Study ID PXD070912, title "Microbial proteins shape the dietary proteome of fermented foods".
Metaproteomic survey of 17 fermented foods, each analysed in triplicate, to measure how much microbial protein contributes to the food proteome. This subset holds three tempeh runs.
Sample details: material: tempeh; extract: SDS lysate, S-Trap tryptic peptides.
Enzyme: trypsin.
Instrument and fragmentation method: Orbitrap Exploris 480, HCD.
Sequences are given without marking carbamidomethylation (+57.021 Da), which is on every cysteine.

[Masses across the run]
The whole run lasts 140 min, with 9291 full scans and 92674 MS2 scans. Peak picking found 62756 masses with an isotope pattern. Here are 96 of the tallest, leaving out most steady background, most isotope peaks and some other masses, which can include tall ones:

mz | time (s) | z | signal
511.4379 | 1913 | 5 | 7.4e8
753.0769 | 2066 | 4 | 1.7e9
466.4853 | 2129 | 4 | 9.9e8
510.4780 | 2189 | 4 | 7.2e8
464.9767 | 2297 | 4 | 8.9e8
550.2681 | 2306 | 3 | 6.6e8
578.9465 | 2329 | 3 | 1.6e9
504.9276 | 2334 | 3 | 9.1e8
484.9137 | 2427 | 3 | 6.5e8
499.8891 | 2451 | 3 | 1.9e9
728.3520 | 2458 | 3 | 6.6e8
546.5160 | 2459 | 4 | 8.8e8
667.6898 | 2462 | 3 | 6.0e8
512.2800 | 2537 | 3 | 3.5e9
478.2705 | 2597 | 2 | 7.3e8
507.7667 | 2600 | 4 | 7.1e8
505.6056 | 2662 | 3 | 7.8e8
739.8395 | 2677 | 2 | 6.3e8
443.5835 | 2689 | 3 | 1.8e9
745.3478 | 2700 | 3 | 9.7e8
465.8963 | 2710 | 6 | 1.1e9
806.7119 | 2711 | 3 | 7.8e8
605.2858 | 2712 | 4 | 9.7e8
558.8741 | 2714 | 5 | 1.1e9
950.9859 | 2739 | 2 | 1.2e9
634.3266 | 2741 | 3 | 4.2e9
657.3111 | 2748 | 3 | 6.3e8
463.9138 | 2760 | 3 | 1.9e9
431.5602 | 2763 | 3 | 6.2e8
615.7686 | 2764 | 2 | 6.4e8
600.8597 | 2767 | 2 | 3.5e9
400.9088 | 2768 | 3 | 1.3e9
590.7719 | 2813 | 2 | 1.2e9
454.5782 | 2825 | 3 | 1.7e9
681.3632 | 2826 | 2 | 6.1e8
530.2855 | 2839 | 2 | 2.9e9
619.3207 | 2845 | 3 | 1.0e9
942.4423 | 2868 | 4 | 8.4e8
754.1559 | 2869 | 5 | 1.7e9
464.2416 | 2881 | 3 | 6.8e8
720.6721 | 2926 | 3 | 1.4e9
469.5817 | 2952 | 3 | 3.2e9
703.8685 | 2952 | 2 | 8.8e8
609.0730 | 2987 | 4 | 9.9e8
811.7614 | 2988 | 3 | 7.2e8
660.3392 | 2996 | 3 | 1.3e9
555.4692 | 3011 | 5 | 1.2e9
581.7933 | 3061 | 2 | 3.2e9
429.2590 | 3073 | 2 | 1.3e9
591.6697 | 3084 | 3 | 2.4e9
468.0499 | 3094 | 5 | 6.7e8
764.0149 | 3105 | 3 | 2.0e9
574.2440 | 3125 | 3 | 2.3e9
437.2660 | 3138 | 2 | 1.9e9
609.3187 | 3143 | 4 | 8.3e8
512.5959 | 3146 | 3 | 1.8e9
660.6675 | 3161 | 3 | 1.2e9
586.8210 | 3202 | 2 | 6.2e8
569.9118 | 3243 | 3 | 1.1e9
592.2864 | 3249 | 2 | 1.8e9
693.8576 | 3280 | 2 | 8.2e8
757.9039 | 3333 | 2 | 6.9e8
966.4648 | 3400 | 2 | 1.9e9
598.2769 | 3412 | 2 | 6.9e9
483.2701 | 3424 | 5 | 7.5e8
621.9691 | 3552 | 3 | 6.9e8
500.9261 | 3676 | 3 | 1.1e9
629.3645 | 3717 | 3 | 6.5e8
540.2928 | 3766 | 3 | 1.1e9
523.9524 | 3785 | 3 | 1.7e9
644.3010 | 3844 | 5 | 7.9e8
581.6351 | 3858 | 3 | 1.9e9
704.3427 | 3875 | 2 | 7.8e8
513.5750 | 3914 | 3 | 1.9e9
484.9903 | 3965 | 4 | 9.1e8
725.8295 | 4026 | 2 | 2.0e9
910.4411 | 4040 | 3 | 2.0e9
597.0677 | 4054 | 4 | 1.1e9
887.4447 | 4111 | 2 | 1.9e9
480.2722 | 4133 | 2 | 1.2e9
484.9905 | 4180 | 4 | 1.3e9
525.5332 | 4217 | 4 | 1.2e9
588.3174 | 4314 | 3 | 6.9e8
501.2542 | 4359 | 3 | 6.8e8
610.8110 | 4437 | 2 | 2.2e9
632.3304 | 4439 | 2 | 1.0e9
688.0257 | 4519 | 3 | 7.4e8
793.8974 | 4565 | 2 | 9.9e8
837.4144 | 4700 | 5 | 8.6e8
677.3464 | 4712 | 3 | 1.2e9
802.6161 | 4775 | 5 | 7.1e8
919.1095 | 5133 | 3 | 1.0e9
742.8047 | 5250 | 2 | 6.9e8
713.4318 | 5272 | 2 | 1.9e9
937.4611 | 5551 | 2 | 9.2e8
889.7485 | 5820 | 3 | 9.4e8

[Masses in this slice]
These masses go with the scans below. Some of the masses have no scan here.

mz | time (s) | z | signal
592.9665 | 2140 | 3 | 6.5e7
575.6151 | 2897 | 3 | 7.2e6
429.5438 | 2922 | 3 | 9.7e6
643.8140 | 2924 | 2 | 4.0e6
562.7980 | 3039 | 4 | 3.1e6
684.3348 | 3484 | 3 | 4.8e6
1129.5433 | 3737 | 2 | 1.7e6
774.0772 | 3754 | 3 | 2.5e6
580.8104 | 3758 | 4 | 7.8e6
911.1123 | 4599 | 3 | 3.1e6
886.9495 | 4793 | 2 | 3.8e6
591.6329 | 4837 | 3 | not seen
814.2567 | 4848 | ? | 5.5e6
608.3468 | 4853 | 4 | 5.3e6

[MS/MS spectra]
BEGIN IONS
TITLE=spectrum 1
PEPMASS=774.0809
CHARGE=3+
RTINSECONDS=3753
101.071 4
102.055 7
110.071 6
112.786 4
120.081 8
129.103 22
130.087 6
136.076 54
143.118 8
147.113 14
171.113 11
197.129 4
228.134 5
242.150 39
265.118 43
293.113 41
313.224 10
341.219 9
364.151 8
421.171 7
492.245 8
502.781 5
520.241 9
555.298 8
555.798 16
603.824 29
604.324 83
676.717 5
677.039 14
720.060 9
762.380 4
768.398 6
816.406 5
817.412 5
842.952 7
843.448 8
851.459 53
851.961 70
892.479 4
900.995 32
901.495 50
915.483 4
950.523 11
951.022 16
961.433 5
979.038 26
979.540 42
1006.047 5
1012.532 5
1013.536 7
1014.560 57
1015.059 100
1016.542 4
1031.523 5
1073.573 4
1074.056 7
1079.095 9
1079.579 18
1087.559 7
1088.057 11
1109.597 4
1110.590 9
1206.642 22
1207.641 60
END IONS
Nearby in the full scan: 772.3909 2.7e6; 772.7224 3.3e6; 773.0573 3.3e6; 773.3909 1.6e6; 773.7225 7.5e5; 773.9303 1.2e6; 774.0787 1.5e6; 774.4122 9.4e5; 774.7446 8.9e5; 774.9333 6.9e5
Interpretation: YEAGVVPPARFEAPRYEAGIK
Match confidence: 90%
Alternatives: none found
Fragment annotation: E immonium (102.055), F immonium (120.081), y(1)-H2O+ (129.103), y(1)-NH3+ (130.087), Y immonium (136.076), y(1)+ (147.113), internal AGV (228.134), internal AGI (242.150), a(2)+ (265.118), b(2)+ (293.113), b(3)+ (364.151), b(4)+ (421.171), a(5)+ (492.245), y(9)++ (502.781), b(5)+ (520.241), prec-NH3+++ (768.398), y(15)-NH3++ (842.952), y(15)-NH3++ 13C (843.448), y(15)++ (851.459), y(15)++ 13C (851.961), y(16)-NH3++ (892.479), y(16)++ (900.995), y(16)++ 13C (901.495), y(17)++ (950.523), y(17)++ 13C (951.022), y(18)++ (979.038), y(18)++ 13C (979.540), y(19)-NH3++ (1006.047), y(19)++ (1014.560), y(19)++ 13C (1015.059), b(20)++ (1087.559), b(20)++ 13C (1088.057)

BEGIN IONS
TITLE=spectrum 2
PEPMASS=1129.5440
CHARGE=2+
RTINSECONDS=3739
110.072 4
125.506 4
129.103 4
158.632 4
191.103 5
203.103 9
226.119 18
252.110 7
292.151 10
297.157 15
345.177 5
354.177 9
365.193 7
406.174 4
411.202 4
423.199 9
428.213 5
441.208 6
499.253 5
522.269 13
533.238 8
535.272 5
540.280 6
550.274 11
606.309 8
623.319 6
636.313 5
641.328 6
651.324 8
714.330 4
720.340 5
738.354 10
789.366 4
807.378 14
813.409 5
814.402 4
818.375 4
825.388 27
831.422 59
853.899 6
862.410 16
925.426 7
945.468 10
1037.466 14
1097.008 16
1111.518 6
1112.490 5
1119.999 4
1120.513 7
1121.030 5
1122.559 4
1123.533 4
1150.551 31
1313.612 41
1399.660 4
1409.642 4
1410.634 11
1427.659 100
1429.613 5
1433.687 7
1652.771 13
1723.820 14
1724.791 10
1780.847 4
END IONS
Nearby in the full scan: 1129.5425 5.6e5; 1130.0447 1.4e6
Interpretation: HNIGQTSSPDIYNPQAGSVTTA
Match confidence: 99%
Alternatives: none found
Fragment annotation: H immonium (110.072), y(2)+ (191.103), internal TT (203.103), internal PQ (226.119), b(2)+ (252.110), y(3)+ (292.151), internal PQA (297.157), internal GSVT (345.177), internal PQAG (354.177), b(3)+ (365.193), internal NPQA (411.202), internal PQAGS (441.208), y(6)+ (535.272), internal PQAGSV (540.280), b(5)+ (550.274), y(7)+ (606.309), b(6)+ (651.324), b(13)++ (714.330), b(7)-H2O+ (720.340), b(7)+ (738.354), b(8)-H2O+ (807.378), y(9)-H2O+ (813.409), y(9)-NH3+ (814.402), b(15)-NH3++ (818.375), b(8)+ (825.388), y(9)+ (831.422), b(16)-NH3++ (853.899), b(16)++ (862.410), b(18)-H2O++ (925.426), y(10)+ (945.468), b(10)+ (1037.466), prec-NH3++ (1121.030), a(11)+ (1122.559), b(11)+ (1150.551), b(12)+ (1313.612), a(13)+ (1399.660), b(13)-H2O+ (1409.642), b(13)-NH3+ (1410.634), b(13)+ (1427.659), y(14)+ (1433.687), b(15)+ (1652.771), b(16)+ (1723.820)

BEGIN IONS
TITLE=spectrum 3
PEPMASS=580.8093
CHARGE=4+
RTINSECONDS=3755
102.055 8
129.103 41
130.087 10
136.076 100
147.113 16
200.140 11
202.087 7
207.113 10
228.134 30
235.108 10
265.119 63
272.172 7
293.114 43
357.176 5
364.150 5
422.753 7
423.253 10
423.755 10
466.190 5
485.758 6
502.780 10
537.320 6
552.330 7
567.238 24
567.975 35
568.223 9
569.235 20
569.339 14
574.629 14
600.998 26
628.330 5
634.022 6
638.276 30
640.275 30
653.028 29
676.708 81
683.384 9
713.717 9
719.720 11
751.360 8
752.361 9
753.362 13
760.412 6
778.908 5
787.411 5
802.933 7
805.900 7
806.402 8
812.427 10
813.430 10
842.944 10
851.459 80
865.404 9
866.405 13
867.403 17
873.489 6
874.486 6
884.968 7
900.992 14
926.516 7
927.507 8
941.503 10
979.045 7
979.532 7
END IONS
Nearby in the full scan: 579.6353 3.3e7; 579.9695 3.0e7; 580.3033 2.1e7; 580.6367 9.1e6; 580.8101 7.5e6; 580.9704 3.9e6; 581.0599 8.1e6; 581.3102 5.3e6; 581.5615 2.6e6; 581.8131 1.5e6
Same neutral mass as scan 1, at another charge and at about the same time. Shared peaks include that scan's b(2)+, b(3)+, y(1)+, y(9)++, y(15)++, y(16)++ and y(18)++.
Interpretation: YEAGVVPPARFEAPRYEAGIK
Match confidence: 99%
Alternatives: none found
Fragment annotation: E immonium (102.055), y(1)-H2O+ (129.103), y(1)-NH3+ (130.087), Y immonium (136.076), y(1)+ (147.113), internal AGV (228.134), a(2)+ (265.119), b(2)+ (293.114), internal EAGV (357.176), b(3)+ (364.150), y(9)++ (502.780), y(15)+++ (567.975), y(16)+++ (600.998), y(17)+++ (634.022), y(18)+++ (653.028), y(19)+++ (676.708), y(20)+++ (719.720), y(14)++ (802.933), b(15)-NH3++ (812.427), y(15)-NH3++ (842.944), y(15)++ (851.459), y(16)++ (900.992), y(18)++ (979.045)
Likely interfering peptide: KMEKELINLATMCR/3 at m/z 579.63, with y(3)+ (466.190), y(4)+ (567.238), y(5)+ (638.276), y(6)+ (751.360), y(7)+ (865.404)

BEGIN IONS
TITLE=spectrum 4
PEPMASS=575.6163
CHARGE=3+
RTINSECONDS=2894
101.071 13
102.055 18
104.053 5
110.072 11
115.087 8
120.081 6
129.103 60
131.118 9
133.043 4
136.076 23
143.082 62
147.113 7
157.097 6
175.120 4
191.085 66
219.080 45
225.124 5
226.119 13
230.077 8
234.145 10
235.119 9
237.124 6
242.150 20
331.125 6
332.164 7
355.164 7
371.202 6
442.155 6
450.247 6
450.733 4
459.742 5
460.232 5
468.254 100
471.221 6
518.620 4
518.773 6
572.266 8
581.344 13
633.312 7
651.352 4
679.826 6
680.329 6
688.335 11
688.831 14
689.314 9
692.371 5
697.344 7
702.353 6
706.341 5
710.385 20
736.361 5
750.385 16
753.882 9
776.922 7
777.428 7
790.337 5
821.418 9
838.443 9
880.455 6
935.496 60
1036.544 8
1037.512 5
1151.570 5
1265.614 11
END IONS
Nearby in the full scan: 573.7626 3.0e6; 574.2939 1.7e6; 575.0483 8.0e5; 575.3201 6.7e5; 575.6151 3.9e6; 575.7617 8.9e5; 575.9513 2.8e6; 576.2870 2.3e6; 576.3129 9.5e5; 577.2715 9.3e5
Interpretation: SMLQNDTPQELPHSK
Match confidence: 99%
Alternatives: none found
Fragment annotation: Q immonium (101.071), E immonium (102.055), M immonium (104.053), H immonium (110.072), y(1)-H2O+ (129.103), y(1)+ (147.113), a(2)+ (191.085), b(2)+ (219.080), y(4)-NH3++ (226.119), internal ND (230.077), y(2)+ (234.145), internal PH (235.119), internal LQ (242.150), internal NDT (331.125), b(3)+ (332.164), internal PQE (355.164), y(3)+ (371.202), y(4)-H2O+ (450.247), y(8)-NH3++ (459.742), y(4)+ (468.254), internal LQND (471.221), y(9)++ (518.773), y(5)+ (581.344), y(11)++ (633.312), y(12)-H2O++ (688.335), y(12)-NH3++ (688.831), y(6)-H2O+ (692.371), y(12)++ (697.344), internal PQELPH (702.353), y(6)+ (710.385), y(13)++ (753.882), b(7)+ (790.337), y(7)-NH3+ (821.418), y(7)+ (838.443), y(8)+ (935.496), y(9)+ (1036.544), y(10)+ (1151.570), y(11)+ (1265.614)

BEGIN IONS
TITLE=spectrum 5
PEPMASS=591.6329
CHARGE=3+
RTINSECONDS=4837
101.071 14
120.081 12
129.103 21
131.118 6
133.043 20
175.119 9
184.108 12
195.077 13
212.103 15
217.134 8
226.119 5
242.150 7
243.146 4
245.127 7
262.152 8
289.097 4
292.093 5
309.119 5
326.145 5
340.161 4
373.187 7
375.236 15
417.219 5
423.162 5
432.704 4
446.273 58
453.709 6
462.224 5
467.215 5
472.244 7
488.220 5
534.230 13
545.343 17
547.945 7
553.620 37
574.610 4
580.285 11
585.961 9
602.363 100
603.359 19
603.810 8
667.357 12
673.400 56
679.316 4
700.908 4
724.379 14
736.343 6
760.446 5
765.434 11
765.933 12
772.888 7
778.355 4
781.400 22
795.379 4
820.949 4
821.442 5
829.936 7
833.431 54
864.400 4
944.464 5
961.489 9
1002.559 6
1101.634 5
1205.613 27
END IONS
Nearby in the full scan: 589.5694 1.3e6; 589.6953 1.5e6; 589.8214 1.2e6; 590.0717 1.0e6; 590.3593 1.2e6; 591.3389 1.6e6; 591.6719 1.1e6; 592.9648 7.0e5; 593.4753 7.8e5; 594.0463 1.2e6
Interpretation: NPNNKPFQCAGVALSR
Match confidence: 99%
Alternatives: none found
Fragment annotation: Q immonium (101.071), F immonium (120.081), C(cam) immonium (133.043), y(1)+ (175.119), a(2)+ (184.108), b(2)-NH3+ (195.077), b(2)+ (212.103), internal NK (243.146), y(2)-NH3+ (245.127), y(2)+ (262.152), internal QC (289.097), b(3)-NH3+ (309.119), b(3)+ (326.145), internal PFQ (373.187), y(3)+ (375.236), y(8)++ (417.219), b(4)-NH3+ (423.162), y(4)+ (446.273), b(8)-NH3++ (462.224), y(9)-H2O++ (472.244), y(5)+ (545.343), y(15)+++ (553.620), prec-NH3+++ (585.961), y(6)+ (602.363), y(12)++ (667.357), y(7)+ (673.400), y(13)++ (724.379), y(14)-NH3++ (772.888), y(14)++ (781.400), b(7)-NH3+ (795.379), y(8)+ (833.431), y(9)-NH3+ (944.464), y(9)+ (961.489), y(11)+ (1205.613)

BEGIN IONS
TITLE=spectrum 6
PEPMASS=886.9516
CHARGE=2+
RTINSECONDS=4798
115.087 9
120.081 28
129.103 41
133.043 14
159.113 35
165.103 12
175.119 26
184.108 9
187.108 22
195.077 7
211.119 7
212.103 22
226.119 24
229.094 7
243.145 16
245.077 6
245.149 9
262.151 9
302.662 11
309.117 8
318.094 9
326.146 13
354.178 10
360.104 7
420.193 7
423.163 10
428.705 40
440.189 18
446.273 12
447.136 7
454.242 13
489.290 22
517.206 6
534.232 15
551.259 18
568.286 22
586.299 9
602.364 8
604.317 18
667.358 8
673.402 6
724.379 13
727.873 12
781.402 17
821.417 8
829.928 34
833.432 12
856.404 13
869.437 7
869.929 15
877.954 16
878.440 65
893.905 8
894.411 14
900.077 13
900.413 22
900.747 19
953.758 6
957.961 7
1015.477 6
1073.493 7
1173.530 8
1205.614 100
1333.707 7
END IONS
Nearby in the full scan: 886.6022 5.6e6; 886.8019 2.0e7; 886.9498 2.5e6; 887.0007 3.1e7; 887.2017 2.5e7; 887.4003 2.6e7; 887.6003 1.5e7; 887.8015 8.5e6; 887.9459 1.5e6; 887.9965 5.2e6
Same neutral mass as scan 5, in a different charge state. The peaks in common include scan 5's y(4)+, y(6)+, y(7)+, y(8)+, y(11)+, y(12)++, y(13)++ and y(14)++.
Interpretation: NPNNKPFQCAGVALSR
Match confidence: 99%
Alternatives: none found
Fragment annotation: F immonium (120.081), C(cam) immonium (133.043), y(1)+ (175.119), a(2)+ (184.108), b(2)-NH3+ (195.077), b(2)+ (212.103), internal NN (229.094), internal NK (243.145), y(2)+ (262.151), b(3)-NH3+ (309.117), b(3)+ (326.146), b(4)-NH3+ (423.163), b(4)+ (440.189), y(4)+ (446.273), internal PNNK (454.242), b(5)-NH3+ (551.259), b(5)+ (568.286), y(6)+ (602.364), y(12)++ (667.358), y(7)+ (673.402), y(13)++ (724.379), y(14)++ (781.402), y(15)-NH3++ (821.417), y(15)++ (829.928), y(8)+ (833.432), prec-NH3++ (878.440), y(11)+ (1205.614), y(12)+ (1333.707)

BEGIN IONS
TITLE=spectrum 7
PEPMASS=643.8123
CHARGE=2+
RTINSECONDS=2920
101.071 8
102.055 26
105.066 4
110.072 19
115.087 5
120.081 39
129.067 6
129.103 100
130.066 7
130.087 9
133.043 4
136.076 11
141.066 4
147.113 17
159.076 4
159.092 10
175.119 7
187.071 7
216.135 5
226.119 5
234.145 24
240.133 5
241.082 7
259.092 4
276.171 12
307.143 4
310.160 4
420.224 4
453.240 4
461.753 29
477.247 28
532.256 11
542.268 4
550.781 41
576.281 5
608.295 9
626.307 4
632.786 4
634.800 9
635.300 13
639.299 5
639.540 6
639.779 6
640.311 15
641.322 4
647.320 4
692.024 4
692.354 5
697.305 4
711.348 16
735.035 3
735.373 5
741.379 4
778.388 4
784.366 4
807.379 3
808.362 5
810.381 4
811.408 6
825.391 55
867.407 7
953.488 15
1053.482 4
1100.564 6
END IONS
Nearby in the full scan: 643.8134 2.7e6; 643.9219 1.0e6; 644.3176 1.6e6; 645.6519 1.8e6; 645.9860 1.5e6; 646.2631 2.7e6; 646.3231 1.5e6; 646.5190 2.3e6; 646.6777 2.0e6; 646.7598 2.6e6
Interpretation: ADFKNAYGWSK
Match confidence: 99%
Alternatives: none found
Fragment annotation: F immonium (120.081), y(1)-H2O+ (129.103), y(1)-NH3+ (130.087), Y immonium (136.076), y(1)+ (147.113), a(2)+ (159.076), W immonium (159.092), b(2)+ (187.071), y(2)-H2O+ (216.135), y(2)+ (234.145), internal FK (276.171), y(3)+ (420.224), y(4)+ (477.247), y(9)-NH3++ (542.268), y(9)++ (550.781), b(5)+ (576.281), y(10)++ (608.295), prec-NH3++ (635.300), y(5)+ (640.311), b(6)+ (647.320), y(6)+ (711.348), y(7)-H2O+ (807.379), y(7)-NH3+ (808.362), b(7)+ (810.381), y(7)+ (825.391), b(8)+ (867.407), y(8)+ (953.488), b(9)+ (1053.482), y(9)+ (1100.564)

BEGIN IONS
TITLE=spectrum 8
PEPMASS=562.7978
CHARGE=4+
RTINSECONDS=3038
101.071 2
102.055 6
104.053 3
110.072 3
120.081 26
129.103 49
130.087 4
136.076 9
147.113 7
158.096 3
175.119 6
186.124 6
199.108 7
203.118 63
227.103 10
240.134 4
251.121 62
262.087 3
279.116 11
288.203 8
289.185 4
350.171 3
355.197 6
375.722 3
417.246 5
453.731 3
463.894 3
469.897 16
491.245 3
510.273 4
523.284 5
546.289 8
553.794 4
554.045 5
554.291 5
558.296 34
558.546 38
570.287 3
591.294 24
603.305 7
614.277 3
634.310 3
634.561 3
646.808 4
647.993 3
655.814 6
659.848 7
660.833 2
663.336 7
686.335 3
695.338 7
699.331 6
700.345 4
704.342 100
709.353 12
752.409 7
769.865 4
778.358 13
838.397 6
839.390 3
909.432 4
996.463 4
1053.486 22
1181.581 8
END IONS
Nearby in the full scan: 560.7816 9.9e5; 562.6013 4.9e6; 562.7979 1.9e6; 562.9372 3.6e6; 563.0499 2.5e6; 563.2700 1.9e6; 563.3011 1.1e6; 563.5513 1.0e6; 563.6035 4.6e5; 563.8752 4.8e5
Interpretation: EGKDTTLGKLGELKDTASDAAK
Match confidence: 90%
Alternatives: none found
Fragment annotation: a(1)+ (102.055), y(1)-H2O+ (129.103), y(1)-NH3+ (130.087), y(1)+ (147.113), y(3)+ (289.185), y(9)++ (453.731), y(5)+ (491.245), y(10)++ (510.273), prec-H2O++++ (558.296), prec-NH3++++ (558.546), y(12)++ (603.305), b(6)-H2O+ (614.277), y(13)++ (659.848), y(7)+ (663.336), y(15)++ (752.409), y(8)+ (778.358)
Likely interfering peptide: FMPEKGSAEYEELR/3 at m/z 562.60, with y(1)+ (175.119), b(2)+ (279.116), y(2)+ (288.203), y(3)+ (417.246), y(4)+ (546.289), y(5)+ (709.353), y(6)+ (838.397), y(7)+ (909.432), y(8)+ (996.463), y(9)+ (1053.486), y(10)+ (1181.581)

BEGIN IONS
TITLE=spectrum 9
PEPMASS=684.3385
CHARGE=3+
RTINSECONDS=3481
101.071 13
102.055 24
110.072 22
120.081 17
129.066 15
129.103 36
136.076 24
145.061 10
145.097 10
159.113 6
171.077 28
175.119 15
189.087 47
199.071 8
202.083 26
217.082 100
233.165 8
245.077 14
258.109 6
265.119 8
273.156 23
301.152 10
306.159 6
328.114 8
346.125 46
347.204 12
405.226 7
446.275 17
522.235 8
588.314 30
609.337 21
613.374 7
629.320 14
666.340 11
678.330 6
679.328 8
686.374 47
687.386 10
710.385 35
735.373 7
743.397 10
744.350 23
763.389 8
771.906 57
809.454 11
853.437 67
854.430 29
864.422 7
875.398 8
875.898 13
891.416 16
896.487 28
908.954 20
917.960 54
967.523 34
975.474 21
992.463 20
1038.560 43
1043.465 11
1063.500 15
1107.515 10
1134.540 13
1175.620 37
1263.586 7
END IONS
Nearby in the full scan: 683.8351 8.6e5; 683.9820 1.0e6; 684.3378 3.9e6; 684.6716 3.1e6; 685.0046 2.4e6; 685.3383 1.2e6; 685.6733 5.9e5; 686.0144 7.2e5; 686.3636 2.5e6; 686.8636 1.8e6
Interpretation: TDEYGNPVHAASVTYVATR
Match confidence: 99%
Alternatives: none found
Fragment annotation: E immonium (102.055), H immonium (110.072), Y immonium (136.076), y(1)+ (175.119), a(2)+ (189.087), b(2)-H2O+ (199.071), b(2)+ (217.082), internal DE (245.077), internal TY (265.119), b(3)-H2O+ (328.114), b(3)+ (346.125), y(3)+ (347.204), y(7)++ (405.226), y(4)+ (446.275), y(11)++ (588.314), y(5)+ (609.337), prec-H2O+++ (678.330), y(13)++ (686.374), y(6)+ (710.385), y(14)++ (743.397), y(15)-NH3++ (763.389), y(15)++ (771.906), y(7)+ (809.454), y(16)++ (853.437), y(8)+ (896.487), y(17)-H2O++ (908.954), y(17)++ (917.960), y(9)+ (967.523), y(18)++ (975.474), y(10)+ (1038.560), y(11)+ (1175.620)

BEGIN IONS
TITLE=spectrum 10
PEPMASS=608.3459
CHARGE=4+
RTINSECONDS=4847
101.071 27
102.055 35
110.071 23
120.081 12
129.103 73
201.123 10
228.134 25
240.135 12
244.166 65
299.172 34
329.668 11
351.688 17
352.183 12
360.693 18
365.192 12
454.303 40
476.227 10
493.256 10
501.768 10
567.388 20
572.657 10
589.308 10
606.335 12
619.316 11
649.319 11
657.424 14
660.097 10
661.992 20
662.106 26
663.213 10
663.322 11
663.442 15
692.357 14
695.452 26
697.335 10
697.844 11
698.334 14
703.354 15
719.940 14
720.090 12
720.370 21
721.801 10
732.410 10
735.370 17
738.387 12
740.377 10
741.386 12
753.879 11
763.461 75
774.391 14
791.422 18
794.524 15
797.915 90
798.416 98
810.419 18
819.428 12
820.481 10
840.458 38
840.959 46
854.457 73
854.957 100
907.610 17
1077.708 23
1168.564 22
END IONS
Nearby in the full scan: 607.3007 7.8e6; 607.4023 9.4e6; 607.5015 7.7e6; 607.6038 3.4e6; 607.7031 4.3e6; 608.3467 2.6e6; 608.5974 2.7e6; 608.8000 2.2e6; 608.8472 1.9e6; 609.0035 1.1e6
Interpretation: QVHQLNANPDVHGILVQLPLPK
Match confidence: 99%
Alternatives: none found
Fragment annotation: a(1)+ (101.071), H immonium (110.071), y(1)-H2O+ (129.103), b(2)+ (228.134), y(2)+ (244.166), internal LNA (299.172), b(6)-H2O++ (351.688), b(6)-NH3++ (352.183), b(6)++ (360.693), b(3)+ (365.192), y(4)+ (454.303), b(4)-NH3+ (476.227), b(4)+ (493.256), b(9)++ (501.768), y(5)+ (567.388), b(5)-NH3+ (589.308), b(5)+ (606.335), y(12)++ (657.424), y(6)+ (695.452), b(13)-NH3++ (697.335), b(6)-NH3+ (703.354), b(6)+ (720.370), b(14)-NH3++ (753.879), y(14)++ (763.461), b(7)-NH3+ (774.391), b(7)+ (791.422), y(7)+ (794.524), b(15)-NH3++ (810.419), y(15)++ (820.481), y(8)+ (907.610), y(10)+ (1077.708)

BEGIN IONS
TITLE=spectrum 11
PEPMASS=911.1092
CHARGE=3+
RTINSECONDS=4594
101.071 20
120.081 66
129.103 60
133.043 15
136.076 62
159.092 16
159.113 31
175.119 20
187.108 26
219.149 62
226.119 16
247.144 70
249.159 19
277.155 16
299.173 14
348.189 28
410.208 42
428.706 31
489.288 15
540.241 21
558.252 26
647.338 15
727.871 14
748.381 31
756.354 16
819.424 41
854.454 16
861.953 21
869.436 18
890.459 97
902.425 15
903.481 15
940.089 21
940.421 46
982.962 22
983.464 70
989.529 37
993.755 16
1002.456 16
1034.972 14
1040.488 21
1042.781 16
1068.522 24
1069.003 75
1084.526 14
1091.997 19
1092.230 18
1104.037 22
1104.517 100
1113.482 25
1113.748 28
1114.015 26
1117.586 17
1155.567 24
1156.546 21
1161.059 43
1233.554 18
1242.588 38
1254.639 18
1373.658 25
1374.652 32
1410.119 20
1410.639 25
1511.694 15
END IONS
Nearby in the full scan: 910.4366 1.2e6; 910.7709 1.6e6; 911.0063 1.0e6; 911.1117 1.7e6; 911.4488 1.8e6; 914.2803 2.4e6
Interpretation: GAGATEAPTLSGAAVSSDAQVAATDAINSK
Match confidence: 90%
Alternatives: none found
Fragment annotation: a(2)+ (101.071), y(1)-H2O+ (129.103), internal AQV (299.173), y(3)+ (348.189), b(7)-H2O+ (540.241), b(7)+ (558.252), y(6)+ (647.338), y(7)+ (748.381), b(9)+ (756.354), y(8)+ (819.424), b(10)+ (869.436), y(9)+ (890.459), y(10)+ (989.529), b(13)+ (1084.526), y(11)+ (1117.586), b(14)+ (1155.567), b(15)+ (1254.639), y(14)-NH3+ (1373.658), y(14)-NH3+ 13C (1374.652)

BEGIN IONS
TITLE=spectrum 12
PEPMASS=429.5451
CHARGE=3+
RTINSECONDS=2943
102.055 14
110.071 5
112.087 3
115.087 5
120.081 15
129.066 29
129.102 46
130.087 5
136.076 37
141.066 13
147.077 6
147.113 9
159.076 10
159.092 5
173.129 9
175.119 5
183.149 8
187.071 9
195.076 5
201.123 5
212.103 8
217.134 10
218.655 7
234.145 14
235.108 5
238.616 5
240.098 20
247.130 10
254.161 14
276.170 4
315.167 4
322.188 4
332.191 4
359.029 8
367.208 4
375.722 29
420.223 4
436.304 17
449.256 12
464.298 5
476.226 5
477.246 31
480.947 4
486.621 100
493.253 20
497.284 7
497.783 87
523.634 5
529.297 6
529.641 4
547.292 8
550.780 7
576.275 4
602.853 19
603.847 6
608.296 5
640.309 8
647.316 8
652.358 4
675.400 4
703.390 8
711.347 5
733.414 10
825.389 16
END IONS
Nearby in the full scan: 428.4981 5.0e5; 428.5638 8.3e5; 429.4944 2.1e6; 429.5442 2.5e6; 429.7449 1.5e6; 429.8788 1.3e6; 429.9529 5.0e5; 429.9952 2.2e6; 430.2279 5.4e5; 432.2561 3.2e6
Same neutral mass as scan 7, at another charge and at about the same time. The peaks in common include that scan's y(2)+, y(3)+, y(4)+, y(5)+, y(6)+, y(7)+, y(9)++ and y(10)++.
Interpretation: ADFKNAYGWSK
Match confidence: 99%
Alternatives: none found
Fragment annotation: F immonium (120.081), y(1)-H2O+ (129.102), y(1)-NH3+ (130.087), Y immonium (136.076), y(1)+ (147.113), a(2)+ (159.076), W immonium (159.092), b(2)+ (187.071), y(2)+ (234.145), y(3)+ (420.223), y(4)+ (477.246), y(9)++ (550.780), b(5)+ (576.275), y(10)++ (608.296), y(5)+ (640.309), b(6)+ (647.316), y(6)+ (711.347), y(7)+ (825.389)

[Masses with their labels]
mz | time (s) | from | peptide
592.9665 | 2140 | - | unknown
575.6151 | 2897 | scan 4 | SMLQNDTPQELPHSK
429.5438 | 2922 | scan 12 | ADFKNAYGWSK
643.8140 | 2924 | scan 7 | ADFKNAYGWSK
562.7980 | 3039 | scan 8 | EGKDTTLGKLGELKDTASDAAK
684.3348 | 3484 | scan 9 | TDEYGNPVHAASVTYVATR
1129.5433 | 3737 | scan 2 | HNIGQTSSPDIYNPQAGSVTTA
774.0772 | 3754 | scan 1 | YEAGVVPPARFEAPRYEAGIK
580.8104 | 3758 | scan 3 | YEAGVVPPARFEAPRYEAGIK
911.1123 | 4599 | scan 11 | GAGATEAPTLSGAAVSSDAQVAATDAINSK
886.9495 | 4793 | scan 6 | NPNNKPFQCAGVALSR
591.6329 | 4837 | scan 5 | NPNNKPFQCAGVALSR
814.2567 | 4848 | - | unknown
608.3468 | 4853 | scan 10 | QVHQLNANPDVHGILVQLPLPK